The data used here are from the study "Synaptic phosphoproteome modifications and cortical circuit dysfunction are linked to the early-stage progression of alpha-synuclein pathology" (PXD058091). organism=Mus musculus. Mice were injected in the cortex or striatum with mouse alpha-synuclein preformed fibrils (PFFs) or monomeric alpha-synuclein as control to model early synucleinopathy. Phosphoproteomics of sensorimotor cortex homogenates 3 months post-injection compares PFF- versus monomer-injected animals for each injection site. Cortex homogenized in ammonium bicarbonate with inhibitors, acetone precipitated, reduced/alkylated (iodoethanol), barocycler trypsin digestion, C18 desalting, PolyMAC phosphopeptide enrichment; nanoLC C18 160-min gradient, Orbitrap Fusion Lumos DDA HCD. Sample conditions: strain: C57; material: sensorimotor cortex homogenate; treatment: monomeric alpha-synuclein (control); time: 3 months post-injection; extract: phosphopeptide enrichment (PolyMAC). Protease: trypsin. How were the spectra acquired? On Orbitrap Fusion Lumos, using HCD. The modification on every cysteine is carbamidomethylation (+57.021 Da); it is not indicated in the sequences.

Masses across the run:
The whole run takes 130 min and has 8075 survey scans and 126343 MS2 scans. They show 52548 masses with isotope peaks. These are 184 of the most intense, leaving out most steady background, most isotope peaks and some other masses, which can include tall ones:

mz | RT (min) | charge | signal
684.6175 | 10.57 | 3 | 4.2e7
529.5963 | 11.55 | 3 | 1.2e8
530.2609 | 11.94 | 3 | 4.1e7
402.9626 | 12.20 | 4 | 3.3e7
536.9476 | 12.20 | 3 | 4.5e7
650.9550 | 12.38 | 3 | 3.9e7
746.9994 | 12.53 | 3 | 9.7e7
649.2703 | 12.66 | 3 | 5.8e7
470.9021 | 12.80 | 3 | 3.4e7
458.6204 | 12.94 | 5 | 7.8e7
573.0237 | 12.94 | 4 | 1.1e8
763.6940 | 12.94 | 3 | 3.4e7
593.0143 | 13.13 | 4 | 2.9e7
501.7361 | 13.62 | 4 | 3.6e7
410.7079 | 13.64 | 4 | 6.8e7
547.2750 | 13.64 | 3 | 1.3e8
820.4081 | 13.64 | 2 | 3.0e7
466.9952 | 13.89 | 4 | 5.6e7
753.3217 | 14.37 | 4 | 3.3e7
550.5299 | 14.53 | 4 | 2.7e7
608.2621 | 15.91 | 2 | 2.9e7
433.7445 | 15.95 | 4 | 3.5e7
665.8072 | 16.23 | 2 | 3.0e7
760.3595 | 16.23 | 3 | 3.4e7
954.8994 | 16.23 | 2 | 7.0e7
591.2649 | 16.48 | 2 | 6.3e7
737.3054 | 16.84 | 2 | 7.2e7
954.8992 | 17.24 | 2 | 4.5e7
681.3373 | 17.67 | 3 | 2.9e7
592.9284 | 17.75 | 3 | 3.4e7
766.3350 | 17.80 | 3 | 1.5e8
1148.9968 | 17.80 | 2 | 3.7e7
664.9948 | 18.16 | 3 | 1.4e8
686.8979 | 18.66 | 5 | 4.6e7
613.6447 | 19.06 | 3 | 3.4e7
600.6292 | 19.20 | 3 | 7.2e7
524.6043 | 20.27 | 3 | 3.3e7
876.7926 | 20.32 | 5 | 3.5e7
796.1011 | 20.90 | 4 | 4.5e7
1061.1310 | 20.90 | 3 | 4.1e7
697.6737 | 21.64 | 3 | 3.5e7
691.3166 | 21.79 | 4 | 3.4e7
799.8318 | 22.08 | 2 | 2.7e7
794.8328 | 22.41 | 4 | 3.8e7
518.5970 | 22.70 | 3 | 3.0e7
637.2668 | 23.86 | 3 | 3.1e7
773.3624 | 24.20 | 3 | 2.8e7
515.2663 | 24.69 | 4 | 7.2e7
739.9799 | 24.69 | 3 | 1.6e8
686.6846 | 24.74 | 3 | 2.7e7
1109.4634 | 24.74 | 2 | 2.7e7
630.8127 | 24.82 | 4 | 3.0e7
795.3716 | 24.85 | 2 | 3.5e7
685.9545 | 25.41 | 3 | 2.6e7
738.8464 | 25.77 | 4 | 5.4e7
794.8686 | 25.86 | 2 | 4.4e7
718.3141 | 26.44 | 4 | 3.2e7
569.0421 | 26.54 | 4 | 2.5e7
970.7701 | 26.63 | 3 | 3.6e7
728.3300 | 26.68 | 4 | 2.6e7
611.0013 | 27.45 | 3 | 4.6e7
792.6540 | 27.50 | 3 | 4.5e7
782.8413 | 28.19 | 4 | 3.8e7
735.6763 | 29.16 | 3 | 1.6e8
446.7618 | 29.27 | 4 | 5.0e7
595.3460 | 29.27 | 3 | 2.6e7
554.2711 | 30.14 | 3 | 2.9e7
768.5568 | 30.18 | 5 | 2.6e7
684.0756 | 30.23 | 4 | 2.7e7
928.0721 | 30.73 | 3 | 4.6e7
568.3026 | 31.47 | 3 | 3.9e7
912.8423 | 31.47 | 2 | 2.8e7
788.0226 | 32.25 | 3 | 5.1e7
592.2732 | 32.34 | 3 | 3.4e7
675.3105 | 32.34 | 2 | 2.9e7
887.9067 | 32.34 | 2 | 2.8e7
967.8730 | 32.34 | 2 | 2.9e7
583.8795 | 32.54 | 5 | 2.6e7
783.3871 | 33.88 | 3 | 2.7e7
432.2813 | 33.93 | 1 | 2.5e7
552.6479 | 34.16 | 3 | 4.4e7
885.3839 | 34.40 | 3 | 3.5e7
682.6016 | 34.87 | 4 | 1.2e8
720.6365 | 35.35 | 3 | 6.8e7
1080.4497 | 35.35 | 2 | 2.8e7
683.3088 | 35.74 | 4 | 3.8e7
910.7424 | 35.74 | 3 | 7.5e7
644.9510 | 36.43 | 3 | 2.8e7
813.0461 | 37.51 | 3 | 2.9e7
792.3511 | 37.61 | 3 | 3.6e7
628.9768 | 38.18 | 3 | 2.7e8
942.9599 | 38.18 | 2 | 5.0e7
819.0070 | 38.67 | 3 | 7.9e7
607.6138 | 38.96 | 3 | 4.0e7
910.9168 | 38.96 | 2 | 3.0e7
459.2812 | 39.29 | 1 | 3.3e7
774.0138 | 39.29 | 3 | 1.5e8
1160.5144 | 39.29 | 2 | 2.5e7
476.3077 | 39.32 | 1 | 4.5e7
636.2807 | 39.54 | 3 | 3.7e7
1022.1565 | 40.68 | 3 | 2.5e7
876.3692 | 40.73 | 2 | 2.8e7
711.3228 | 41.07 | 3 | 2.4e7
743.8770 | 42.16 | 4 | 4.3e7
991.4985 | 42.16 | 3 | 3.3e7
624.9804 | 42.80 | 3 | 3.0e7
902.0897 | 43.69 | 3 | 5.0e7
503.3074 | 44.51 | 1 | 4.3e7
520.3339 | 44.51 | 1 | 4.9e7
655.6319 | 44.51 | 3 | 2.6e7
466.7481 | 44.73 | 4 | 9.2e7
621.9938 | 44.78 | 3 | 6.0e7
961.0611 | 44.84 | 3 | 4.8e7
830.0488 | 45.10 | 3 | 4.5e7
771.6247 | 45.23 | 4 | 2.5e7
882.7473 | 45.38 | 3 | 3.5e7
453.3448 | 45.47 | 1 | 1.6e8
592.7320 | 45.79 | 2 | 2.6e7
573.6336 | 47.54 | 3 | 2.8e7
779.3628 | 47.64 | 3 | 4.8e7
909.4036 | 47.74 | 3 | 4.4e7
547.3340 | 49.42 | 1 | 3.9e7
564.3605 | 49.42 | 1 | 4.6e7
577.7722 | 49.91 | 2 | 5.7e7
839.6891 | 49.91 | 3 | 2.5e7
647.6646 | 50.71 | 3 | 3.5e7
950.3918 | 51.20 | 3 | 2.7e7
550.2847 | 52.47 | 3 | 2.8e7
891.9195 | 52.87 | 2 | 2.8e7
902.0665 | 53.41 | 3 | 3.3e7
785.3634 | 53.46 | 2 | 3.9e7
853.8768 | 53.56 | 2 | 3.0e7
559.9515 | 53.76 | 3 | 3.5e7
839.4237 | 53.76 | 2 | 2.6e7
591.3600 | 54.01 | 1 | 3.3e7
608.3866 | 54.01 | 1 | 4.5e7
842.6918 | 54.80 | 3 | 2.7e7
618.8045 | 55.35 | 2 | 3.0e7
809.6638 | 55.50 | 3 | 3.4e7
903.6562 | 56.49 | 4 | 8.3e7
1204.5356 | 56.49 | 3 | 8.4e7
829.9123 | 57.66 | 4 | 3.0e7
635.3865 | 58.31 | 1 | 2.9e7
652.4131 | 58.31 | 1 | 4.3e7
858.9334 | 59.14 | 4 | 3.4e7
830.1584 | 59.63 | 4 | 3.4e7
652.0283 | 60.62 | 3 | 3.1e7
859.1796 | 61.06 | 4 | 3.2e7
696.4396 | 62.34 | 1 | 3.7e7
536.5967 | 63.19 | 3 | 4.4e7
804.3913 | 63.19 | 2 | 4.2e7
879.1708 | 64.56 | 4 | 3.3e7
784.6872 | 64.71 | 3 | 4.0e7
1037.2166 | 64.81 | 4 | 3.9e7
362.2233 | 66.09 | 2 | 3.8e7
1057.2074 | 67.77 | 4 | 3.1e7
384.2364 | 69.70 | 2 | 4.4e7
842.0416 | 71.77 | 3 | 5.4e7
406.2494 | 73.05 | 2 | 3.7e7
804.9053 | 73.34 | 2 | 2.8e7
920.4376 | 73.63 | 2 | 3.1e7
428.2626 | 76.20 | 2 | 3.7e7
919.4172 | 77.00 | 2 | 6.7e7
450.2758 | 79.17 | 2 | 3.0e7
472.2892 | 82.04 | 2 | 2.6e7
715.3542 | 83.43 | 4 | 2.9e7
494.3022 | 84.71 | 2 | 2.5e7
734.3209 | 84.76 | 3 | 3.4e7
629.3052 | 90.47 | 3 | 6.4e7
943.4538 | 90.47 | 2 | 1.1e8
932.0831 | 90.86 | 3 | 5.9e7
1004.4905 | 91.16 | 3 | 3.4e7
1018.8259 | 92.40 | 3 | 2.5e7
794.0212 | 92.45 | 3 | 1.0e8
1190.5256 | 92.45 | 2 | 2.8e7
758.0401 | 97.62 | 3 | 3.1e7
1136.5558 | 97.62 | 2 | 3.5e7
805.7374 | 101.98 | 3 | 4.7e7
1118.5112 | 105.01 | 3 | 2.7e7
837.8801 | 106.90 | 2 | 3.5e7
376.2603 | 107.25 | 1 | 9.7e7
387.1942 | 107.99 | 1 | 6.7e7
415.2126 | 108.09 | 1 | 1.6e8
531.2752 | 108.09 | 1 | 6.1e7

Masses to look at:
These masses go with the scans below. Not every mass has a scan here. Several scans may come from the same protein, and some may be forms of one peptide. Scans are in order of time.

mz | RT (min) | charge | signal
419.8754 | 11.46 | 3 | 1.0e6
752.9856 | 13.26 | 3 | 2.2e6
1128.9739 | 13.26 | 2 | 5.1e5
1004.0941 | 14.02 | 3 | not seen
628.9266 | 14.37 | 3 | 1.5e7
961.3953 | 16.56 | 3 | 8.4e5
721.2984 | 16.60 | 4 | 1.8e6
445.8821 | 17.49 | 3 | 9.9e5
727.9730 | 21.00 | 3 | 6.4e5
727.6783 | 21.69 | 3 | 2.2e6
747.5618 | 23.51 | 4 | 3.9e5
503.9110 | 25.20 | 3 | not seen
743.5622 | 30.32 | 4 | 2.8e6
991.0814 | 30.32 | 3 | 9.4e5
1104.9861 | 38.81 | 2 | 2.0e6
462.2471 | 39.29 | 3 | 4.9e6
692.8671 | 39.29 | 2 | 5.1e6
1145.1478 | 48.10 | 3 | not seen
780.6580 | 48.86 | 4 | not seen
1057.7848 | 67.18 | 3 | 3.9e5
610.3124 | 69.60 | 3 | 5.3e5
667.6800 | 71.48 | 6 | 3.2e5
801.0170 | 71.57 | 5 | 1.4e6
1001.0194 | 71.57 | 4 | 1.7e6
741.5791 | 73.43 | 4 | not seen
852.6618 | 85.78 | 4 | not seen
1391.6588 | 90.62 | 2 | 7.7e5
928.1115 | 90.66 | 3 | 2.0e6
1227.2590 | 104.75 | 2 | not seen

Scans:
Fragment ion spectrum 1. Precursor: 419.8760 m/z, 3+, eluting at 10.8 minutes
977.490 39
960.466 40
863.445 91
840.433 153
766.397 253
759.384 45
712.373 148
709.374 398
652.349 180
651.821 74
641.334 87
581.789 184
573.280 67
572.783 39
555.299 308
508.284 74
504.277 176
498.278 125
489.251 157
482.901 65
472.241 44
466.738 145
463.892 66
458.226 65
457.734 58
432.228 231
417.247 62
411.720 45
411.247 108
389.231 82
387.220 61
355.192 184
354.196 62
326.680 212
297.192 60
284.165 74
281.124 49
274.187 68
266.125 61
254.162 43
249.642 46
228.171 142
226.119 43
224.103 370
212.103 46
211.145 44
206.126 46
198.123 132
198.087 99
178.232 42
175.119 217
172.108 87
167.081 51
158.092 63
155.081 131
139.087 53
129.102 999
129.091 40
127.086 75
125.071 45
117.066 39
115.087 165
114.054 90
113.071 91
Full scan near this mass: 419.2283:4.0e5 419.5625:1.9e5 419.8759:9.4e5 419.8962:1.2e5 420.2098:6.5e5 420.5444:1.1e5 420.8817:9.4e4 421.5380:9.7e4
Call: VKS(ph)PGGPGSHVR
Confidence: 99%
Not ruled out: none
Peak identities: internal PG-28 at 127.086; internal PG at 155.081; y1-17 at 158.092; y1 at 175.119; b3^2+ at 198.087; y3^2+ at 206.126; b2-17 at 211.145; internal PGG at 212.103; b2 at 228.171; y4^2+ at 249.642; b5-18^2+ at 266.125; y2 at 274.187; b3-98 at 297.192; y6^2+ at 326.680; y7^2+ at 355.192; parent-98^3+ at 387.220; y3 at 411.247; y9^2+ at 432.228; y10-98^2+ at 466.738; y4 at 498.278; b6-98 at 508.284; y5 at 555.299; y6 at 652.349; y7 at 709.374; y8 at 766.397; y9 at 863.445

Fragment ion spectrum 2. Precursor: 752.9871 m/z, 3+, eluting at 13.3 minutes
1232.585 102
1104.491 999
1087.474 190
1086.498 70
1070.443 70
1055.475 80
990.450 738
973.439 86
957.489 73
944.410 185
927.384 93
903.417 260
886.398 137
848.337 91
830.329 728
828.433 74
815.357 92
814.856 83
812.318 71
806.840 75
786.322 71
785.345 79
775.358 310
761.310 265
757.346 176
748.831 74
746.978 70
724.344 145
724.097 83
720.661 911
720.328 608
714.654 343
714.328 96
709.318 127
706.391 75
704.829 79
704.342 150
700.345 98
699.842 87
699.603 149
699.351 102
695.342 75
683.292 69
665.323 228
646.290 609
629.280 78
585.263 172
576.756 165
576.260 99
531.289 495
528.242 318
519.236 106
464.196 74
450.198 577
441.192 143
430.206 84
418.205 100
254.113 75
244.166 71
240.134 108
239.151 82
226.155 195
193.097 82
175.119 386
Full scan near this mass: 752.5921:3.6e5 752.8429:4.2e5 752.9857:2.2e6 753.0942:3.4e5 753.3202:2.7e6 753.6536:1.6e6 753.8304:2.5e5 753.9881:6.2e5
Call: TDRGTDDS(ph)PKNSQEDLQDR
Confidence: 99%
Not ruled out: none
Peak identities: y1 at 175.119; internal PK at 226.155; y3 at 418.205; b4 at 430.206; b9-98^2+ at 464.196; b10-98^2+ at 528.242; y4 at 531.289; b11-98^2+ at 585.263; y11^2+ at 665.323; parent-98^3+ at 720.328; parent-98^3+ iso1 at 720.661; parent-18^3+ at 746.978; y6-18 at 757.346; b7 at 761.310; y6 at 775.358; b8-98 at 830.329; y7-17 at 886.398; y7 at 903.417; b9-98 at 927.384; y8 at 990.450; b10-98 at 1055.475; y9-17 at 1087.474; y9 at 1104.491; y10 at 1232.585

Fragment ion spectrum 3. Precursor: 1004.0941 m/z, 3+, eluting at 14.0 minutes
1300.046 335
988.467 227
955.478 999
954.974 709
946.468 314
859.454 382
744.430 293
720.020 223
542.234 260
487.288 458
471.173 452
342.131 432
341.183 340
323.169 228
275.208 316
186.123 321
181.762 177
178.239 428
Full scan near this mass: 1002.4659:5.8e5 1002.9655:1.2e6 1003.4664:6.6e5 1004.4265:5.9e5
Call: EGKPEDEVEPEDEEKS(ph)DEDEKPDKK
Confidence: 60%
Not ruled out: none
Peak identities: y2 at 275.208; internal KPD at 341.183; internal PED at 342.131; internal PEDE at 471.173; y4 at 487.288; y6 at 744.430; y7 at 859.454; y21^2+ at 1300.046

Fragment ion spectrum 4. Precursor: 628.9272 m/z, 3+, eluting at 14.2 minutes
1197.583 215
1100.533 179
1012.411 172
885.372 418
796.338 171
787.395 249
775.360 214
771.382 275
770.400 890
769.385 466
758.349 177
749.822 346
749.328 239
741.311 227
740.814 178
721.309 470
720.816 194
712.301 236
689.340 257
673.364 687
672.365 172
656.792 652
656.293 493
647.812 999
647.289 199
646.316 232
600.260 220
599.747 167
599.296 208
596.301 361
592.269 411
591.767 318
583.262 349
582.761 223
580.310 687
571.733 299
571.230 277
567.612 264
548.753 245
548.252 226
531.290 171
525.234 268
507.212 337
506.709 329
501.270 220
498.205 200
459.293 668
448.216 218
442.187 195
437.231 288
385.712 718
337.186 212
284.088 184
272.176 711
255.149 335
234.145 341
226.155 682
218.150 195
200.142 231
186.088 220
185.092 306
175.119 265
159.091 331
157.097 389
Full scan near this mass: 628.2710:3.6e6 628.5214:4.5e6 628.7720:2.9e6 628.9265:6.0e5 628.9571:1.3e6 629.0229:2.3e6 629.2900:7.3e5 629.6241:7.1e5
Call: GTDDSPKNS(ph)QEDLQDR
Confidence: 40%
Not ruled out: GTDDS(ph)PKNSQEDLQDR - 40%; GT(ph)DDSPKNSQEDLQDR - 10%
Too few site-determining ions to place the modification firmly.
Peak identities (first sequence): y1 at 175.119; y4 at 531.290; y5 at 646.316; b14-98^2+ at 749.328; b14-98^2+ iso1 at 749.822; y6 at 775.360

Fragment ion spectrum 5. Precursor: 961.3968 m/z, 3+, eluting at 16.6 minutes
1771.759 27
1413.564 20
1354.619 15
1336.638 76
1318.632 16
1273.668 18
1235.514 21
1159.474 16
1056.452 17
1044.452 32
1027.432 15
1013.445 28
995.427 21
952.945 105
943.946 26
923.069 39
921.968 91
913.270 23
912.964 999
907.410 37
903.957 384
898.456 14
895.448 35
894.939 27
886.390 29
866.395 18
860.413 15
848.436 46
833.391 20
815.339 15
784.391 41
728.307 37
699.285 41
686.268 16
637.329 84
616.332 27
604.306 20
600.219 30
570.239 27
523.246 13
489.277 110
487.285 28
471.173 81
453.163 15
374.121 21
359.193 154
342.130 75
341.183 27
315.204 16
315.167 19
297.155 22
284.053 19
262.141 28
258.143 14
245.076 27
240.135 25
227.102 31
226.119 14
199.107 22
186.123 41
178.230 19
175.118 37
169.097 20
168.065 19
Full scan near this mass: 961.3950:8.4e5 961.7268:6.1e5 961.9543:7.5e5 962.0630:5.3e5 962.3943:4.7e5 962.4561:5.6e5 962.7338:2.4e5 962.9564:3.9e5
Call: EGKPEDEVEPEDEEKS(ph)DEDEKPDK
Confidence: 90%
Not ruled out: none
Peak identities: y2 at 262.141; b3-18 at 297.155; b3 at 315.167; y3-18 at 341.183; y3 at 359.193; y4 at 487.285; b5-18 at 523.246; y5 at 616.332; b8-18 at 866.395; y15-98^2+ at 886.390; b9-18 at 995.427; b9 at 1013.445; b18-98^2+ at 1027.432; y9-98 at 1044.452; y21-98^2+ at 1235.514; y15-98 at 1771.759

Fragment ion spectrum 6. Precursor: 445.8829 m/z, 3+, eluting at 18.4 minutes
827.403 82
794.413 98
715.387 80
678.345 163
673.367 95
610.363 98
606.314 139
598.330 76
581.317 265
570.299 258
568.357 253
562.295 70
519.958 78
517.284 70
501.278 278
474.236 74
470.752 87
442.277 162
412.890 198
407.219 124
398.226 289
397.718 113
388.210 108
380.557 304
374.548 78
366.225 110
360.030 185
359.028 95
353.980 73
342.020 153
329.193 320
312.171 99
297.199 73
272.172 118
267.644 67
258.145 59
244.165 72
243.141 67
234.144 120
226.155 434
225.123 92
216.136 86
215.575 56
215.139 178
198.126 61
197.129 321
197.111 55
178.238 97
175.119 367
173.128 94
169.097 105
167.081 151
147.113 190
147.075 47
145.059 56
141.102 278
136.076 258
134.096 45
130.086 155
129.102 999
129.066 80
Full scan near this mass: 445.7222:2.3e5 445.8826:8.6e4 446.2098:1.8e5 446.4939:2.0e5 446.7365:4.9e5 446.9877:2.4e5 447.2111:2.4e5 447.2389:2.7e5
Call: none found

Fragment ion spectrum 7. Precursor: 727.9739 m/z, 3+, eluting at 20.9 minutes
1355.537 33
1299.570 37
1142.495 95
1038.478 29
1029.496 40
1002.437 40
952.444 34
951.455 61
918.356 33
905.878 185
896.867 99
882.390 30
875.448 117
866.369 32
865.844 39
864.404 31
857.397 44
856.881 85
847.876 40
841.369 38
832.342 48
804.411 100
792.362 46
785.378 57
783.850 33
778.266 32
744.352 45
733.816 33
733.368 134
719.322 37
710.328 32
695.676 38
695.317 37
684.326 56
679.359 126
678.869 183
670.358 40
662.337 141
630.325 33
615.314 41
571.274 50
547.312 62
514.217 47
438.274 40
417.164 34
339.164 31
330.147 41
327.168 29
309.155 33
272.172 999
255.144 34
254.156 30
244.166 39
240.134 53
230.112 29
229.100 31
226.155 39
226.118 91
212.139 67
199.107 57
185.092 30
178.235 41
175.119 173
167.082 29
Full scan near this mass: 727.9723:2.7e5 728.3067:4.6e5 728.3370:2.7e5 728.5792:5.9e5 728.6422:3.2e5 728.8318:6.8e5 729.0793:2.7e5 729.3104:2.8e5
Call: MPTQSDEEKSPS(ph)PTAEDPR
Confidence: 55%
Not ruled out: MPTQSDEEKS(ph)PSPTAEDPR - 30%
Too few site-determining ions to place the modification firmly.
Peak identities (first sequence): y1 at 175.119; b2 at 229.100; y2-17 at 255.144; y2 at 272.172; internal PTQ-18 at 309.155; internal PTQ at 327.168; b3 at 330.147; internal TAED at 417.164; internal PTAED at 514.217; parent-98^3+ at 695.317; y7 at 785.378; b8 at 918.356; y9-98 at 951.455; y10-98 at 1038.478

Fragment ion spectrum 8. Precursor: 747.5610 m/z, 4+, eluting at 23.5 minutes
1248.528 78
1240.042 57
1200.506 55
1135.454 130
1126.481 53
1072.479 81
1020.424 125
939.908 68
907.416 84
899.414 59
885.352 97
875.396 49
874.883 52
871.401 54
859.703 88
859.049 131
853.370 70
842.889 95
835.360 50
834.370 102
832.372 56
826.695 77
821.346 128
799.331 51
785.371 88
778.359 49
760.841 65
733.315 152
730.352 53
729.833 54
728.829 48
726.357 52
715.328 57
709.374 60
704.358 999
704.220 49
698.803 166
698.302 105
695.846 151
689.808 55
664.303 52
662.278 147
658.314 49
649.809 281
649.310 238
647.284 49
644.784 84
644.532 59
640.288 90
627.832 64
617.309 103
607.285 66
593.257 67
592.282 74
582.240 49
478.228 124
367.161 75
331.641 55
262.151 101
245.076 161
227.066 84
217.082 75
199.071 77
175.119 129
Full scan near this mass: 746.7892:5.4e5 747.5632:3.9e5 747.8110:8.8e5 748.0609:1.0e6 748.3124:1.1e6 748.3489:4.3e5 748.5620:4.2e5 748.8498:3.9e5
Call: GTDDS(ph)PKNSQEDLQDRHVSSEEM(ox)MR
Confidence: 35%
Not ruled out: GTDDS(ph)PKNSQEDLQDRHVSSEEMM(ox)R - 35%; GTDDSPKNS(ph)QEDLQDRHVSSEEM(ox)MR - 10%; GT(ph)DDSPKNSQEDLQDRHVSSEEM(ox)MR - 5%
Too few site-determining ions to place the modification firmly.
Peak identities (first sequence): y1 at 175.119; y4 at 582.240; y5-64 at 647.284; y17^3+ at 698.302; y12^2+ at 760.841; y7-64 at 821.346; y14-64^2+ at 842.889; y14^2+ at 874.883; y7 at 885.352

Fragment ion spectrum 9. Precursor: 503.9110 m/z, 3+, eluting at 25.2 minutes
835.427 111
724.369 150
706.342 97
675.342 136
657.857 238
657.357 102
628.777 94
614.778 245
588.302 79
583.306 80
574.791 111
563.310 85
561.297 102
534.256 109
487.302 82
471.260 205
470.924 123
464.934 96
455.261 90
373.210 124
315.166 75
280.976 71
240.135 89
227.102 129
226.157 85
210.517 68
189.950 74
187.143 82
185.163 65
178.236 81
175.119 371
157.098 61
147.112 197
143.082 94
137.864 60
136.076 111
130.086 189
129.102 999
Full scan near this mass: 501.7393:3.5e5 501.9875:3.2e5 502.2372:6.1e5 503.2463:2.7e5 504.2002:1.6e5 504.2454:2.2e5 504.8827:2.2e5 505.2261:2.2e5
Call: no confident match

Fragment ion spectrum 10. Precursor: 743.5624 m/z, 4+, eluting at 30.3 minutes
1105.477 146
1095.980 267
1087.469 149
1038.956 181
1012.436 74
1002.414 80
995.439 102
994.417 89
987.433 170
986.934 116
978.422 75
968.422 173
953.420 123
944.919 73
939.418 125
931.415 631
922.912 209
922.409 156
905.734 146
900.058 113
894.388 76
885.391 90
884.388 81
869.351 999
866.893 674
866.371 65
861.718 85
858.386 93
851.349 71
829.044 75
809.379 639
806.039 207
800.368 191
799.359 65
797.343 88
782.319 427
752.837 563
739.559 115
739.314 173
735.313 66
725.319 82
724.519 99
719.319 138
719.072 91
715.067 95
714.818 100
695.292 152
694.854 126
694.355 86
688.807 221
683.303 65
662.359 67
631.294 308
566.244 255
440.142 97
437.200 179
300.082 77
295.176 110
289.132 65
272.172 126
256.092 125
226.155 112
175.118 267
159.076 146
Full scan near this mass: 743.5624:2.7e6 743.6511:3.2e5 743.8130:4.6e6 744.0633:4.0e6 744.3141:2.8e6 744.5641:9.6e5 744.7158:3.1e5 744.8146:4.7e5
Call: GTDDS(ph)PKNSQEDLQDRHVSSEEMMR
Confidence: 95%
Not ruled out: none
Peak identities: b2 at 159.076; y1 at 175.118; internal PK at 226.155; b3-18 at 256.092; y2-17 at 289.132; y3 at 437.200; y4 at 566.244; y10^2+ at 631.294; b7-98 at 683.303; y11^2+ at 688.807; y5 at 695.292; parent-98^4+ at 719.072; parent-98^4+ iso1 at 719.319; y12^2+ at 752.837; y6 at 782.319; b8-98 at 797.343; y13-18^2+ at 800.368; y20^3+ at 806.039; y13^2+ at 809.379; y14-17^2+ at 858.386; y14^2+ at 866.893; y7 at 869.351; y15-18^2+ at 922.409; y15-18^2+ iso1 at 922.912; y15^2+ at 931.415; b17-98^2+ at 953.420; y8 at 968.422; y16-17^2+ at 986.934; y16-17^2+ iso1 at 987.433; y16^2+ at 995.439; b17^2+ at 1002.414; b10-98 at 1012.436; y17^2+ at 1038.956; y9-18 at 1087.469; y18^2+ at 1095.980; y9 at 1105.477

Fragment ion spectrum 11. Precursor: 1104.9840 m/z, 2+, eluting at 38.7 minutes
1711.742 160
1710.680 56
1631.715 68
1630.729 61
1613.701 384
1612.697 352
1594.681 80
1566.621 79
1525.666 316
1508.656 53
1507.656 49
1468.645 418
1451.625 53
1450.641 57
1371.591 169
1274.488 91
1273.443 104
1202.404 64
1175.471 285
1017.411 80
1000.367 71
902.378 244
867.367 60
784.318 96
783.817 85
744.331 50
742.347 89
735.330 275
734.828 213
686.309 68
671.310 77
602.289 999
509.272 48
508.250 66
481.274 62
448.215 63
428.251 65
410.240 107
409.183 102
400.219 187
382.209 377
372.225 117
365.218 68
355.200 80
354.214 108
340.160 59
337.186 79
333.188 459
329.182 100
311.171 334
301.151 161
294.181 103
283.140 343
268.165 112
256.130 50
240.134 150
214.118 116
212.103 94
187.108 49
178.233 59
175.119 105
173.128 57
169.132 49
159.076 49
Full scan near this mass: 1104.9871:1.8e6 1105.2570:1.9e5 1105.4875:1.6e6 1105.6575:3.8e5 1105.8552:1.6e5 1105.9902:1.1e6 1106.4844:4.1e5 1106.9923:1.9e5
Call: AAASVVSGPPVASDCAS(ph)PGDSAR
Confidence: 99%
Not ruled out: none
Peak identities: internal AS at 159.076; y1 at 175.119; internal SV at 187.108; b3 at 214.118; internal PVA at 268.165; b4-18 at 283.140; internal PPV at 294.181; b4 at 301.151; internal AASV at 329.182; y3 at 333.188; internal PVAS at 355.200; internal PPVA at 365.218; a5 at 372.225; b5-18 at 382.209; b5 at 400.219; y4 at 448.215; b6-18 at 481.274; y6 at 602.289; y7-98 at 671.310; y15-98^2+ at 734.828; y15-98^2+ iso1 at 735.330; y8-98 at 742.347; y15^2+ at 783.817; y15^2+ iso1 at 784.318; y9-98 at 902.378; y10-98 at 1017.411; y12-98 at 1175.471; y11 at 1202.404; y12 at 1273.443; y14-98 at 1371.591; y15-98 at 1468.645; y16-98 at 1525.666; y15 at 1566.621; y17-98 at 1612.697; y17-98 iso1 at 1613.701; y17 at 1710.680

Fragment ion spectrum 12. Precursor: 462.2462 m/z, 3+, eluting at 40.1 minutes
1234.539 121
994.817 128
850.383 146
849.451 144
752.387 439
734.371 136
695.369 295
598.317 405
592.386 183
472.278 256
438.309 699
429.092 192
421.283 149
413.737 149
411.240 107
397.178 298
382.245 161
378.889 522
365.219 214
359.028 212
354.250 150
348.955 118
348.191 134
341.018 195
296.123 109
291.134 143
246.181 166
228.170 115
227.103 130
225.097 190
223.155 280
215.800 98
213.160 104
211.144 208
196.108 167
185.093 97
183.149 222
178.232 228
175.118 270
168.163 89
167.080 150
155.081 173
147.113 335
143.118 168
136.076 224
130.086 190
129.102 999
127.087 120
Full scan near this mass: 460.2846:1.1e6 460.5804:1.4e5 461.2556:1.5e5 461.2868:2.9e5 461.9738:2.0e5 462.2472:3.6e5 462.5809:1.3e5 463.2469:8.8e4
Call: KVPLPGPGS(ph)PEVK
Confidence: 99%
Not ruled out: none
Peak identities: internal PG-28 at 127.087; y1-18 at 129.102; y1-17 at 130.086; y1 at 147.113; internal PG at 155.081; b2-17 at 211.144; internal PE at 227.103; b2 at 228.170; y2 at 246.181; y7-98^2+ at 348.191; b8-17^2+ at 365.219; y7^2+ at 397.178; b4-17 at 421.283; b4 at 438.309; y4 at 472.278; b6 at 592.386; y6-98 at 598.317; y7-98 at 695.369; y8-98 at 752.387; y9-98 at 849.451; y8 at 850.383

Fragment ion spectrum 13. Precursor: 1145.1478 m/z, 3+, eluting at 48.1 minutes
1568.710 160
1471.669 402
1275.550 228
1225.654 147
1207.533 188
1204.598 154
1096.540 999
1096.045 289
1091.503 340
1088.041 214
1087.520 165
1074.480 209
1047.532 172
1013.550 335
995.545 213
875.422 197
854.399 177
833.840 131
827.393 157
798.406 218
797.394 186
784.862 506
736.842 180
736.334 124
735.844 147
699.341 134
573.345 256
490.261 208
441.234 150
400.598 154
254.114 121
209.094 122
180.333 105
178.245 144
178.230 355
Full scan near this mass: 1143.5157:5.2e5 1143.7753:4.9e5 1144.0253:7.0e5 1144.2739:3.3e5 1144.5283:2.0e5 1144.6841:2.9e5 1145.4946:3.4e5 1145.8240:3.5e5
Call: KNTTKPETIPDMEDS(ph)PPVS(ph)DSEEQQESVR
Confidence: 80%
Not ruled out: KNTTKPETIPDMEDS(ph)PPVSDS(ph)EEQQESVR - 5%
Too few site-determining ions to place the modification firmly.
Peak identities (first sequence): internal PETI at 441.234; y4 at 490.261; b5 at 573.345; y13-98^2+ at 736.334; y13-98^2+ iso1 at 736.842; y14-98^2+ at 784.862; y14^2+ at 833.840; y7 at 875.422; b9-18 at 995.545; b9 at 1013.550; y9-17 at 1074.480; y9 at 1091.503; b11 at 1225.654; y11-98 at 1275.550; y13-98 at 1471.669; y14-98 at 1568.710

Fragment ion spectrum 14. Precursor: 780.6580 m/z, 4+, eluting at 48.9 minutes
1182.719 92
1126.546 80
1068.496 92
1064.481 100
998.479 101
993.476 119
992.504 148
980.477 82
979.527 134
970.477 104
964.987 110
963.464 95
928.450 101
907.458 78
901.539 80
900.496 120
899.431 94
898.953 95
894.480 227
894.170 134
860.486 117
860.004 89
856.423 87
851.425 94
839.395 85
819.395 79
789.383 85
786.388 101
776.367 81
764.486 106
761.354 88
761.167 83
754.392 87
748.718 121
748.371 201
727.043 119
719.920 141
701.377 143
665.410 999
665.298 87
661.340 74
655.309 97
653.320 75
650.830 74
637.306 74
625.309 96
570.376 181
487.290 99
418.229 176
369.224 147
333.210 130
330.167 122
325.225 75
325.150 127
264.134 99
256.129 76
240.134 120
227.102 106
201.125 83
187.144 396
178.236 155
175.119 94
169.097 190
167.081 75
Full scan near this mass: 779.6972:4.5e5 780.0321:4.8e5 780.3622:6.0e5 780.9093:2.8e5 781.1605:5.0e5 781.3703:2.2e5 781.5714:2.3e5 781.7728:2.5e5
Call: PASSPPSQSAS(ph)PVKPPSPGTPALHVPAKPPR
Confidence: 50%
Not ruled out: PASS(ph)PPSQSASPVKPPSPGTPALHVPAKPPR - 20%; PASSPPSQSASPVKPPS(ph)PGTPALHVPAKPPR - 5%
Too few site-determining ions to place the modification firmly.
Peak identities (first sequence): b2 at 169.097; y1 at 175.119; b3 at 256.129; b4-18 at 325.150; internal PVK at 325.225; y6^2+ at 333.210; y3 at 369.224; y6 at 665.410; y7 at 764.486; b16-18^2+ at 789.383; b9 at 839.395; b26^3+ at 851.425; y17^2+ at 860.004; y8 at 901.539; y11 at 1182.719

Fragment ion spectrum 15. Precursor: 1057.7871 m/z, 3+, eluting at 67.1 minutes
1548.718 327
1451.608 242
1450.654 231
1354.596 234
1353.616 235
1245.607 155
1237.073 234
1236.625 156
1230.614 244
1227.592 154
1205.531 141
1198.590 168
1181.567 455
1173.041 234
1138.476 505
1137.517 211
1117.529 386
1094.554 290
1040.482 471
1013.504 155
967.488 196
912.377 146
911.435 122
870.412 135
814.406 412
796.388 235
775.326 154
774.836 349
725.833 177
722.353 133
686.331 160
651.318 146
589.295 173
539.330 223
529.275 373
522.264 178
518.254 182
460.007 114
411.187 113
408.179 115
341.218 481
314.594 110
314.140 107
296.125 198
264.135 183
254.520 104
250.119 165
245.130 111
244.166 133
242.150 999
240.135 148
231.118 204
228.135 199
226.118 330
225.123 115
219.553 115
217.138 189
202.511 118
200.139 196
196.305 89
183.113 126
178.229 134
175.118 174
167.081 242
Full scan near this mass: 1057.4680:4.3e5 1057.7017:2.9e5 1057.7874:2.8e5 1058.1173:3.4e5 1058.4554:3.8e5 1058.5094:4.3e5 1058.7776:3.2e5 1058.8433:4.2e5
Call: KTPQSLEMMAIES(ph)PPPSEPAAAECQS(ph)PK
Confidence: 90%
Not ruled out: none
Peak identities: b4^2+ at 228.135; internal PAA at 240.135; y2 at 244.166; internal PSE-18 at 296.125; internal PSE at 314.140; y14-98^2+ at 725.833; y14^2+ at 774.836; y10-98 at 1040.482; b10 at 1117.529; y10 at 1138.476; b11 at 1230.614; b23^2+ at 1237.073; y13-98 at 1353.616; y14-98 at 1450.654; y13 at 1451.608

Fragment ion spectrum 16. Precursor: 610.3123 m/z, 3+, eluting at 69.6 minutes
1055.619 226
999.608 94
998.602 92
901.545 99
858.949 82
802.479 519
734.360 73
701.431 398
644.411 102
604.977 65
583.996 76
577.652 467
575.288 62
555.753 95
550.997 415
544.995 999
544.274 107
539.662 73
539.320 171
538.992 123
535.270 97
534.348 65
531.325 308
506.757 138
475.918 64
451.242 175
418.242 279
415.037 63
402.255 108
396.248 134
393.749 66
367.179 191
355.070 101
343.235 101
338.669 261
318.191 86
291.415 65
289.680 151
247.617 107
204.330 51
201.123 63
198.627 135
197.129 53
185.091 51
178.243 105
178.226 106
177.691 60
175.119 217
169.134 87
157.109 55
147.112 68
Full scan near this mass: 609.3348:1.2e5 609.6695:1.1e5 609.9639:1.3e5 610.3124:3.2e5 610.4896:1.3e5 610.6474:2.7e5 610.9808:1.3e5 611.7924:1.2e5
Call: RRT(ph)LS(ph)GPVTGLLATAR
Confidence: 99%
Not ruled out: none
Peak identities: b2^2+ at 157.109; internal PV-28 at 169.134; y1 at 175.119; internal PV at 197.129; b3-98^2+ at 198.627; internal VT at 201.123; b3^2+ at 247.617; b5-98^2+ at 338.669; b6-98^2+ at 367.179; b3-98 at 396.248; y4 at 418.242; y5 at 531.325; b10-98^2+ at 544.274; b9-18^2+ at 555.753; parent-98^3+ at 577.652; y6 at 644.411; y7 at 701.431; y8 at 802.479; y9 at 901.545; y10 at 998.602; y10 iso1 at 999.608; y11 at 1055.619

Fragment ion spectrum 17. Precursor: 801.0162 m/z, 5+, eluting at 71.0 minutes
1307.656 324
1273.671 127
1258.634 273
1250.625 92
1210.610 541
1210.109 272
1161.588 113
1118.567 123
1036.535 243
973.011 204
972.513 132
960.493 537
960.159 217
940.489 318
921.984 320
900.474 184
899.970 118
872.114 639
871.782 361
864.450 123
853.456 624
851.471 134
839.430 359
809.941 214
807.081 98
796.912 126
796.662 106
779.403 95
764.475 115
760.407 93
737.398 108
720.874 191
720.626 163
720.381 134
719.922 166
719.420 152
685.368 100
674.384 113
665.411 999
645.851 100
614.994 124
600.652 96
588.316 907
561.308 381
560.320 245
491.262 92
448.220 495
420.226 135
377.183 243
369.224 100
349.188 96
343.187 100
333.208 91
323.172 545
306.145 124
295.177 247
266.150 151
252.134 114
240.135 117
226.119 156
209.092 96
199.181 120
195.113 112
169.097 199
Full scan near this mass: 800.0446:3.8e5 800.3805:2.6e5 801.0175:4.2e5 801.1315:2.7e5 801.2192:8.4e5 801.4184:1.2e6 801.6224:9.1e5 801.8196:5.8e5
Call: (pyro)-QPPAALIKPASS(ph)PPSQSASPVKPPS(ph)PGTPALHVPAKPPR
Confidence: 40%
Not ruled out: (pyro)-QPPAALIKPASSPPSQSAS(ph)PVKPPS(ph)PGTPALHVPAKPPR - 10%; (pyro)-QPPAALIKPAS(ph)SPPSQSASPVKPPS(ph)PGTPALHVPAKPPR - 10%; (pyro)-QPPAALIKPASS(ph)PPSQSAS(ph)PVKPPSPGTPALHVPAKPPR - 10%
Too few site-determining ions to place the modification firmly.
Peak identities (first sequence): b2 at 209.092; internal PAA at 240.135; internal PPA at 266.150; b3 at 306.145; y6^2+ at 333.208; a4 at 349.188; y3 at 369.224; b4 at 377.183; a5 at 420.226; b5 at 448.220; b6 at 561.308; y6 at 665.411; b7 at 674.384; y14^2+ at 719.420; y14^2+ iso1 at 719.922; y21^3+ at 737.398; y7 at 764.475; y17^2+ at 899.970; y17^2+ iso1 at 900.474

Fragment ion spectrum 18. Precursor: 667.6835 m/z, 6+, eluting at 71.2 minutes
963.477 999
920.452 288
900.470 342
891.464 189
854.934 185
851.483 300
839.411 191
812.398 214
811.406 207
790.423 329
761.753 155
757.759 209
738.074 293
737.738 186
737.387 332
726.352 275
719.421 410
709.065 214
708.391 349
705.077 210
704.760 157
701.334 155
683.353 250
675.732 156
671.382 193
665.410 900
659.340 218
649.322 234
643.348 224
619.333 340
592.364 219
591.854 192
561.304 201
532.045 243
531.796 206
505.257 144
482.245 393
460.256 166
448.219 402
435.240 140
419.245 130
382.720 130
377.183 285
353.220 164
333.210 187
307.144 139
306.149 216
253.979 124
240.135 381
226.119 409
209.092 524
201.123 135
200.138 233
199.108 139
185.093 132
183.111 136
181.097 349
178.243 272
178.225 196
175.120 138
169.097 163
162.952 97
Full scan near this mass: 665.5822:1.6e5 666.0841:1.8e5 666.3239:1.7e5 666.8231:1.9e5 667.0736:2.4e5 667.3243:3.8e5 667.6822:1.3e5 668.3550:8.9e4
Call: (pyro)-QPPAALIKPASS(ph)PPSQSAS(ph)PVKPPSPGTPALHVPAKPPR
Confidence: 30%
Not ruled out: (pyro)-QPPAALIKPASS(ph)PPSQSASPVKPPS(ph)PGTPALHVPAKPPR - 15%; (pyro)-QPPAALIKPAS(ph)SPPSQSAS(ph)PVKPPSPGTPALHVPAKPPR - 5%; (pyro)-QPPAALIKPAS(ph)S(ph)PPSQSASPVKPPSPGTPALHVPAKPPR - 5%
Too few site-determining ions to place the modification firmly.
Peak identities (first sequence): y1 at 175.120; a2 at 181.097; b2 at 209.092; internal PAA at 240.135; b3 at 306.149; y6^2+ at 333.210; internal PAAL at 353.220; b4 at 377.183; b5 at 448.219; b6 at 561.304; y11^2+ at 591.854; y6 at 665.410; y14^2+ at 719.421; y17-17^2+ at 851.483

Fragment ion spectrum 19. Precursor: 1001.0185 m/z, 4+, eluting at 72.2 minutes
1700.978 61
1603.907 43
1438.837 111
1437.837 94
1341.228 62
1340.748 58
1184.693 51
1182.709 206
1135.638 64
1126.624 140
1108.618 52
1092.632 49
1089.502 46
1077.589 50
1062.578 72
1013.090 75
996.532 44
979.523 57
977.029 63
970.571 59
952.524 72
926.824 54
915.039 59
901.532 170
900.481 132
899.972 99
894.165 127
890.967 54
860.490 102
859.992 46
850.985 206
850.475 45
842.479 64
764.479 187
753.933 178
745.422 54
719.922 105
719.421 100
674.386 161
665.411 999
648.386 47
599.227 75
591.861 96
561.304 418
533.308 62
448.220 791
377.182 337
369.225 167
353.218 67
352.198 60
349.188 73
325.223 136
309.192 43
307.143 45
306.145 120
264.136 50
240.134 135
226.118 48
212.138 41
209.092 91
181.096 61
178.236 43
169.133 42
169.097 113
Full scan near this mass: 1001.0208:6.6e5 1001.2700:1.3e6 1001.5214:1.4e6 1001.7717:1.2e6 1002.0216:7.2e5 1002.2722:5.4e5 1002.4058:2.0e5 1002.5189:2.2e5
Call: (pyro)-QPPAALIKPASS(ph)PPSQSASPVKPPS(ph)PGTPALHVPAKPPR
Confidence: 65%
Not ruled out: (pyro)-QPPAALIKPAS(ph)SPPSQSASPVKPPS(ph)PGTPALHVPAKPPR - 20%; (pyro)-QPPAALIKPASSPPSQSAS(ph)PVKPPS(ph)PGTPALHVPAKPPR - 5%
Too few site-determining ions to place the modification firmly.
Peak identities (first sequence): internal PA at 169.097; a2 at 181.096; b2 at 209.092; internal PAA at 240.134; b3 at 306.145; internal PVK at 325.223; a4 at 349.188; y3-17 at 352.198; internal PAAL at 353.218; y3 at 369.225; b4 at 377.182; b5 at 448.220; a6 at 533.308; b6 at 561.304; y11^2+ at 591.861; y6-17 at 648.386; y6 at 665.411; b7 at 674.386; y14^2+ at 719.421; y14^2+ iso1 at 719.922; y15-98^2+ at 753.933; y7 at 764.479; y17-98^2+ at 850.985; b19-98^2+ at 890.967; y17^2+ at 899.972; y17^2+ iso1 at 900.481; y8 at 901.532; y18-98^2+ at 915.039; b10 at 970.571; y20-98^2+ at 1013.090; b12-98 at 1126.624; y23-98^2+ at 1135.638; y11 at 1182.709; y14 at 1437.837; y14 iso1 at 1438.837; y16-98 at 1603.907

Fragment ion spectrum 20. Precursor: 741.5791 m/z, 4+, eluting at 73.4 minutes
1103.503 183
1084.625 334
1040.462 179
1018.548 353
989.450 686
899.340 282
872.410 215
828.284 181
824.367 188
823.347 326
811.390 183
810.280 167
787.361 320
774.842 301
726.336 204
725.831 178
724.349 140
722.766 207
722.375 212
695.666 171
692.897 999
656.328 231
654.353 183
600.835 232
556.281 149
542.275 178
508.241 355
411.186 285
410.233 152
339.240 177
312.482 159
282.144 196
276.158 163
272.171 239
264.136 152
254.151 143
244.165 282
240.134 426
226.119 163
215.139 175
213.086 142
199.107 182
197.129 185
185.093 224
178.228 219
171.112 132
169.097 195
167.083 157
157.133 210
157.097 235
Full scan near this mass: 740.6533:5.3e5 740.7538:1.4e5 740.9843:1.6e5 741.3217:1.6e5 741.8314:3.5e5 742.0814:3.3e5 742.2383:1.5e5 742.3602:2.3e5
Call: TPQSLEMMAIESPPPSEPAAAECQS(ph)PK
Confidence: 90%
Not ruled out: none
Peak identities: y3-98^2+ at 157.097; a2 at 171.112; b2 at 199.107; internal PAA at 240.134; y2 at 244.165; internal SPP-18 at 264.136; internal SPP at 282.144; internal ESPP at 411.186; internal PPPSE at 508.241; b6 at 656.328; y14-98^2+ at 725.831; y14-98^2+ iso1 at 726.336; b7 at 787.361; y6-18 at 810.280; y15^2+ at 823.347; y6 at 828.284; y8-98 at 872.410; y7 at 899.340; b9 at 989.450; y10-98 at 1040.462

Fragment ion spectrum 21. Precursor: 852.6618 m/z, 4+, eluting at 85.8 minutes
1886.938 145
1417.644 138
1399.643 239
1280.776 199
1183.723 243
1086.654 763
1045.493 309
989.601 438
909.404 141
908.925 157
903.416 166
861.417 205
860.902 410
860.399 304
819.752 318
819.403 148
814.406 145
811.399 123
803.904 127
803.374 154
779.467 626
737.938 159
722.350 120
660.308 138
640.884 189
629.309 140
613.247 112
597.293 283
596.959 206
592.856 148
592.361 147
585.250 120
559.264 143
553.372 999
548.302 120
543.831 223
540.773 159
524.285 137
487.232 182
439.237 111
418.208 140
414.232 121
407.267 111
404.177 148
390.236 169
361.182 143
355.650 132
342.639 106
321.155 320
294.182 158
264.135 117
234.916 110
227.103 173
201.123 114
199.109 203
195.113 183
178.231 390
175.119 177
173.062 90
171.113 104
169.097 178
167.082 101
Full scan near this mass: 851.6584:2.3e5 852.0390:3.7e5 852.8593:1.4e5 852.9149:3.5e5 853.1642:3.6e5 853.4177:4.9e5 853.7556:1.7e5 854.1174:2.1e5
Call: YSVHSIDTAATSTT(ph)PPGS(ph)PPPPPPLPEPPVLK
Confidence: 35%
Not ruled out: YSVHSIDTAATS(ph)TTPPGS(ph)PPPPPPLPEPPVLK - 15%; YSVHSIDTAATST(ph)TPPGS(ph)PPPPPPLPEPPVLK - 10%; YSVHSIDTAAT(ph)STTPPGS(ph)PPPPPPLPEPPVLK - 10%
Too few site-determining ions to place the modification firmly.
Peak identities (first sequence): internal PPV at 294.182; y7^2+ at 390.236; internal PPVL at 407.267; b4 at 487.232; y10^2+ at 543.831; y5 at 553.372; y11^2+ at 592.361; y12^2+ at 640.884; y14^2+ at 737.938; y7 at 779.467; b8 at 903.416; y9 at 989.601; b10 at 1045.493; y10 at 1086.654; y11 at 1183.723; y12 at 1280.776; b14-98 at 1417.644

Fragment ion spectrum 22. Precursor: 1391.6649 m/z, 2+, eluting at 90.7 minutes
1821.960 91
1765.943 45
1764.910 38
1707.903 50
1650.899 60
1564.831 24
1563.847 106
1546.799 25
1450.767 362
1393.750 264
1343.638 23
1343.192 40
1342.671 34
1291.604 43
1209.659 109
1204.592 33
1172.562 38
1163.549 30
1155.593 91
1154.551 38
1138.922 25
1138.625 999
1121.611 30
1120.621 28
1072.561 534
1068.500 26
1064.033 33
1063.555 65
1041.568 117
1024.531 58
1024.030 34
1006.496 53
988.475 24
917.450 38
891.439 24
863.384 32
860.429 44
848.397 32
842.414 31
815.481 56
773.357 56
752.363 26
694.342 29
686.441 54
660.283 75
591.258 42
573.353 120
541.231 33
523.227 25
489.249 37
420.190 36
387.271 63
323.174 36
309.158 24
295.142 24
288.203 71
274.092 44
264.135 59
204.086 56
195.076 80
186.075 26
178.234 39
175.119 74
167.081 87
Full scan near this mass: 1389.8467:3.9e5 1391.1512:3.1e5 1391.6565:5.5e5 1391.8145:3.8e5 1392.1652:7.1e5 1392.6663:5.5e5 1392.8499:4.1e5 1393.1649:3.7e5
Call: TGSEPS(ph)PPQGGGSLGPSAPPEEIWVLR
Confidence: 95%
Not ruled out: none
Peak identities: y1 at 175.119; y2 at 288.203; internal PPQ at 323.174; y3 at 387.271; b6-98 at 541.231; y4 at 573.353; y5 at 686.441; internal PPEEIW at 752.363; y6 at 815.481; b9-98 at 863.384; y20^2+ at 1024.030; y8-17 at 1024.531; y8 at 1041.568; y21-18^2+ at 1063.555; y21-17^2+ at 1064.033; y21^2+ at 1072.561; y9-18 at 1120.621; y9-17 at 1121.611; y9 at 1138.625; y23-98^2+ at 1155.593; y23^2+ at 1204.592; y10 at 1209.659; b15-98 at 1291.604; parent-98^2+ at 1342.671; y12 at 1393.750; y13 at 1450.767; y14-17 at 1546.799; y14 at 1563.847; y15 at 1650.899; y16 at 1707.903; y17 at 1764.910; y18 at 1821.960

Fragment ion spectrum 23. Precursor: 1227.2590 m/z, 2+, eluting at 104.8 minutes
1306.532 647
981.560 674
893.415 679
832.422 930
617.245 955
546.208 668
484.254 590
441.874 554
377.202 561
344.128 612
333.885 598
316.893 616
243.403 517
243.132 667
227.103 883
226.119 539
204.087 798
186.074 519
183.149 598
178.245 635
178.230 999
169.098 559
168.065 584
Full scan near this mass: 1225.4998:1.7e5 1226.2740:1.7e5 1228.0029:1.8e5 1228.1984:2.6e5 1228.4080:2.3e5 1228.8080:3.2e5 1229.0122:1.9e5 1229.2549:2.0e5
Call: not identified

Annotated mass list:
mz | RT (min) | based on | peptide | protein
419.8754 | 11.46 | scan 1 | VKS(ph)PGGPGSHVR | Trim3
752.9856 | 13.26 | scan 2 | TDRGTDDS(ph)PKNSQEDLQDR | Tceal3 (or a close relative)
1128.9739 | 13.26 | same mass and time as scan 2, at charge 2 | TDRGTDDS(ph)PKNSQEDLQDR | Tceal3 (or a close relative)
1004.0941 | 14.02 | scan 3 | EGKPEDEVEPEDEEKS(ph)DEDEKPDKK (uncertain) | Tceal3, if the peptide is right
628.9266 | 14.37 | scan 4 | GTDDSPKNS(ph)QEDLQDR (site uncertain) | Tceal3 (or a close relative)
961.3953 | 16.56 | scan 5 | EGKPEDEVEPEDEEKS(ph)DEDEKPDK | Tceal3
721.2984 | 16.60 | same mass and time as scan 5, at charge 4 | EGKPEDEVEPEDEEKS(ph)DEDEKPDK | Tceal3
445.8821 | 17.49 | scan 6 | no label | -
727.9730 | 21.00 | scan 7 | MPTQSDEEKSPS(ph)PTAEDPR (site uncertain) | Mta3
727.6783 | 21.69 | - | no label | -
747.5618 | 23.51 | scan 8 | GTDDS(ph)PKNSQEDLQDRHVSSEEM(ox)MR (site uncertain) | Tceal3 (or a close relative)
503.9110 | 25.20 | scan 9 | no label | -
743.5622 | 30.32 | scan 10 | GTDDS(ph)PKNSQEDLQDRHVSSEEMMR | Tceal3 (or a close relative)
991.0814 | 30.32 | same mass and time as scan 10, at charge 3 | GTDDS(ph)PKNSQEDLQDRHVSSEEMMR | Tceal3 (or a close relative)
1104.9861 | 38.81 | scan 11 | AAASVVSGPPVASDCAS(ph)PGDSAR | Caskin1
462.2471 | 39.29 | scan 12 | KVPLPGPGS(ph)PEVK | Caskin1
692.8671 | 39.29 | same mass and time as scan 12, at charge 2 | KVPLPGPGS(ph)PEVK | Caskin1
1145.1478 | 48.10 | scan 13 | KNTTKPETIPDMEDS(ph)PPVS(ph)DSEEQQESVR (site uncertain) | Dido1
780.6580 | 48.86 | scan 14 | PASSPPSQSAS(ph)PVKPPSPGTPALHVPAKPPR (uncertain) | Caskin1, if the peptide is right
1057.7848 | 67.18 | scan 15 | KTPQSLEMMAIES(ph)PPPSEPAAAECQS(ph)PK | Caskin1
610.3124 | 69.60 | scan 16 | RRT(ph)LS(ph)GPVTGLLATAR | Caskin1
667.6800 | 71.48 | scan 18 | (pyro)-QPPAALIKPASS(ph)PPSQSAS(ph)PVKPPSPGTPALHVPAKPPR (only a guess) | Caskin1, if the peptide is right
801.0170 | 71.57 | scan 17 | (pyro)-QPPAALIKPASS(ph)PPSQSASPVKPPS(ph)PGTPALHVPAKPPR (only a guess) | Caskin1, if the peptide is right
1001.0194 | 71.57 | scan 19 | (pyro)-QPPAALIKPASS(ph)PPSQSASPVKPPS(ph)PGTPALHVPAKPPR (site uncertain) | Caskin1
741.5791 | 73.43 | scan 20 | TPQSLEMMAIESPPPSEPAAAECQS(ph)PK | Caskin1
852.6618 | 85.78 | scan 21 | YSVHSIDTAATSTT(ph)PPGS(ph)PPPPPPLPEPPVLK (only a guess) | Dido1, if the peptide is right
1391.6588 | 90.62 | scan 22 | TGSEPS(ph)PPQGGGSLGPSAPPEEIWVLR | Caskin1
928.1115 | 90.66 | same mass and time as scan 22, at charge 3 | TGSEPS(ph)PPQGGGSLGPSAPPEEIWVLR | Caskin1
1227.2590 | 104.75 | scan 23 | no label | -

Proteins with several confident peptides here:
- Scans 2, 4, 5, 8 and 10: 4 peptides of Transcription elongation factor A protein-like 3 (Tceal3, Q8R0A5). These scans cover residues 15-38 and 113-140 of its 200 residues. 3 of the peptides could also come from a close relative. Scan 3 may belong here too.
- Scans 11, 12, 15, 16, 19, 20 and 22: 7 peptides of Caskin-1 (Caskin1, Q6P9K8). These scans cover residues 353-379, 625-652, 1065-1080, 1251-1263 and 1308-1369 of its 1431 residues. Scans 14, 17 and 18 may belong here too.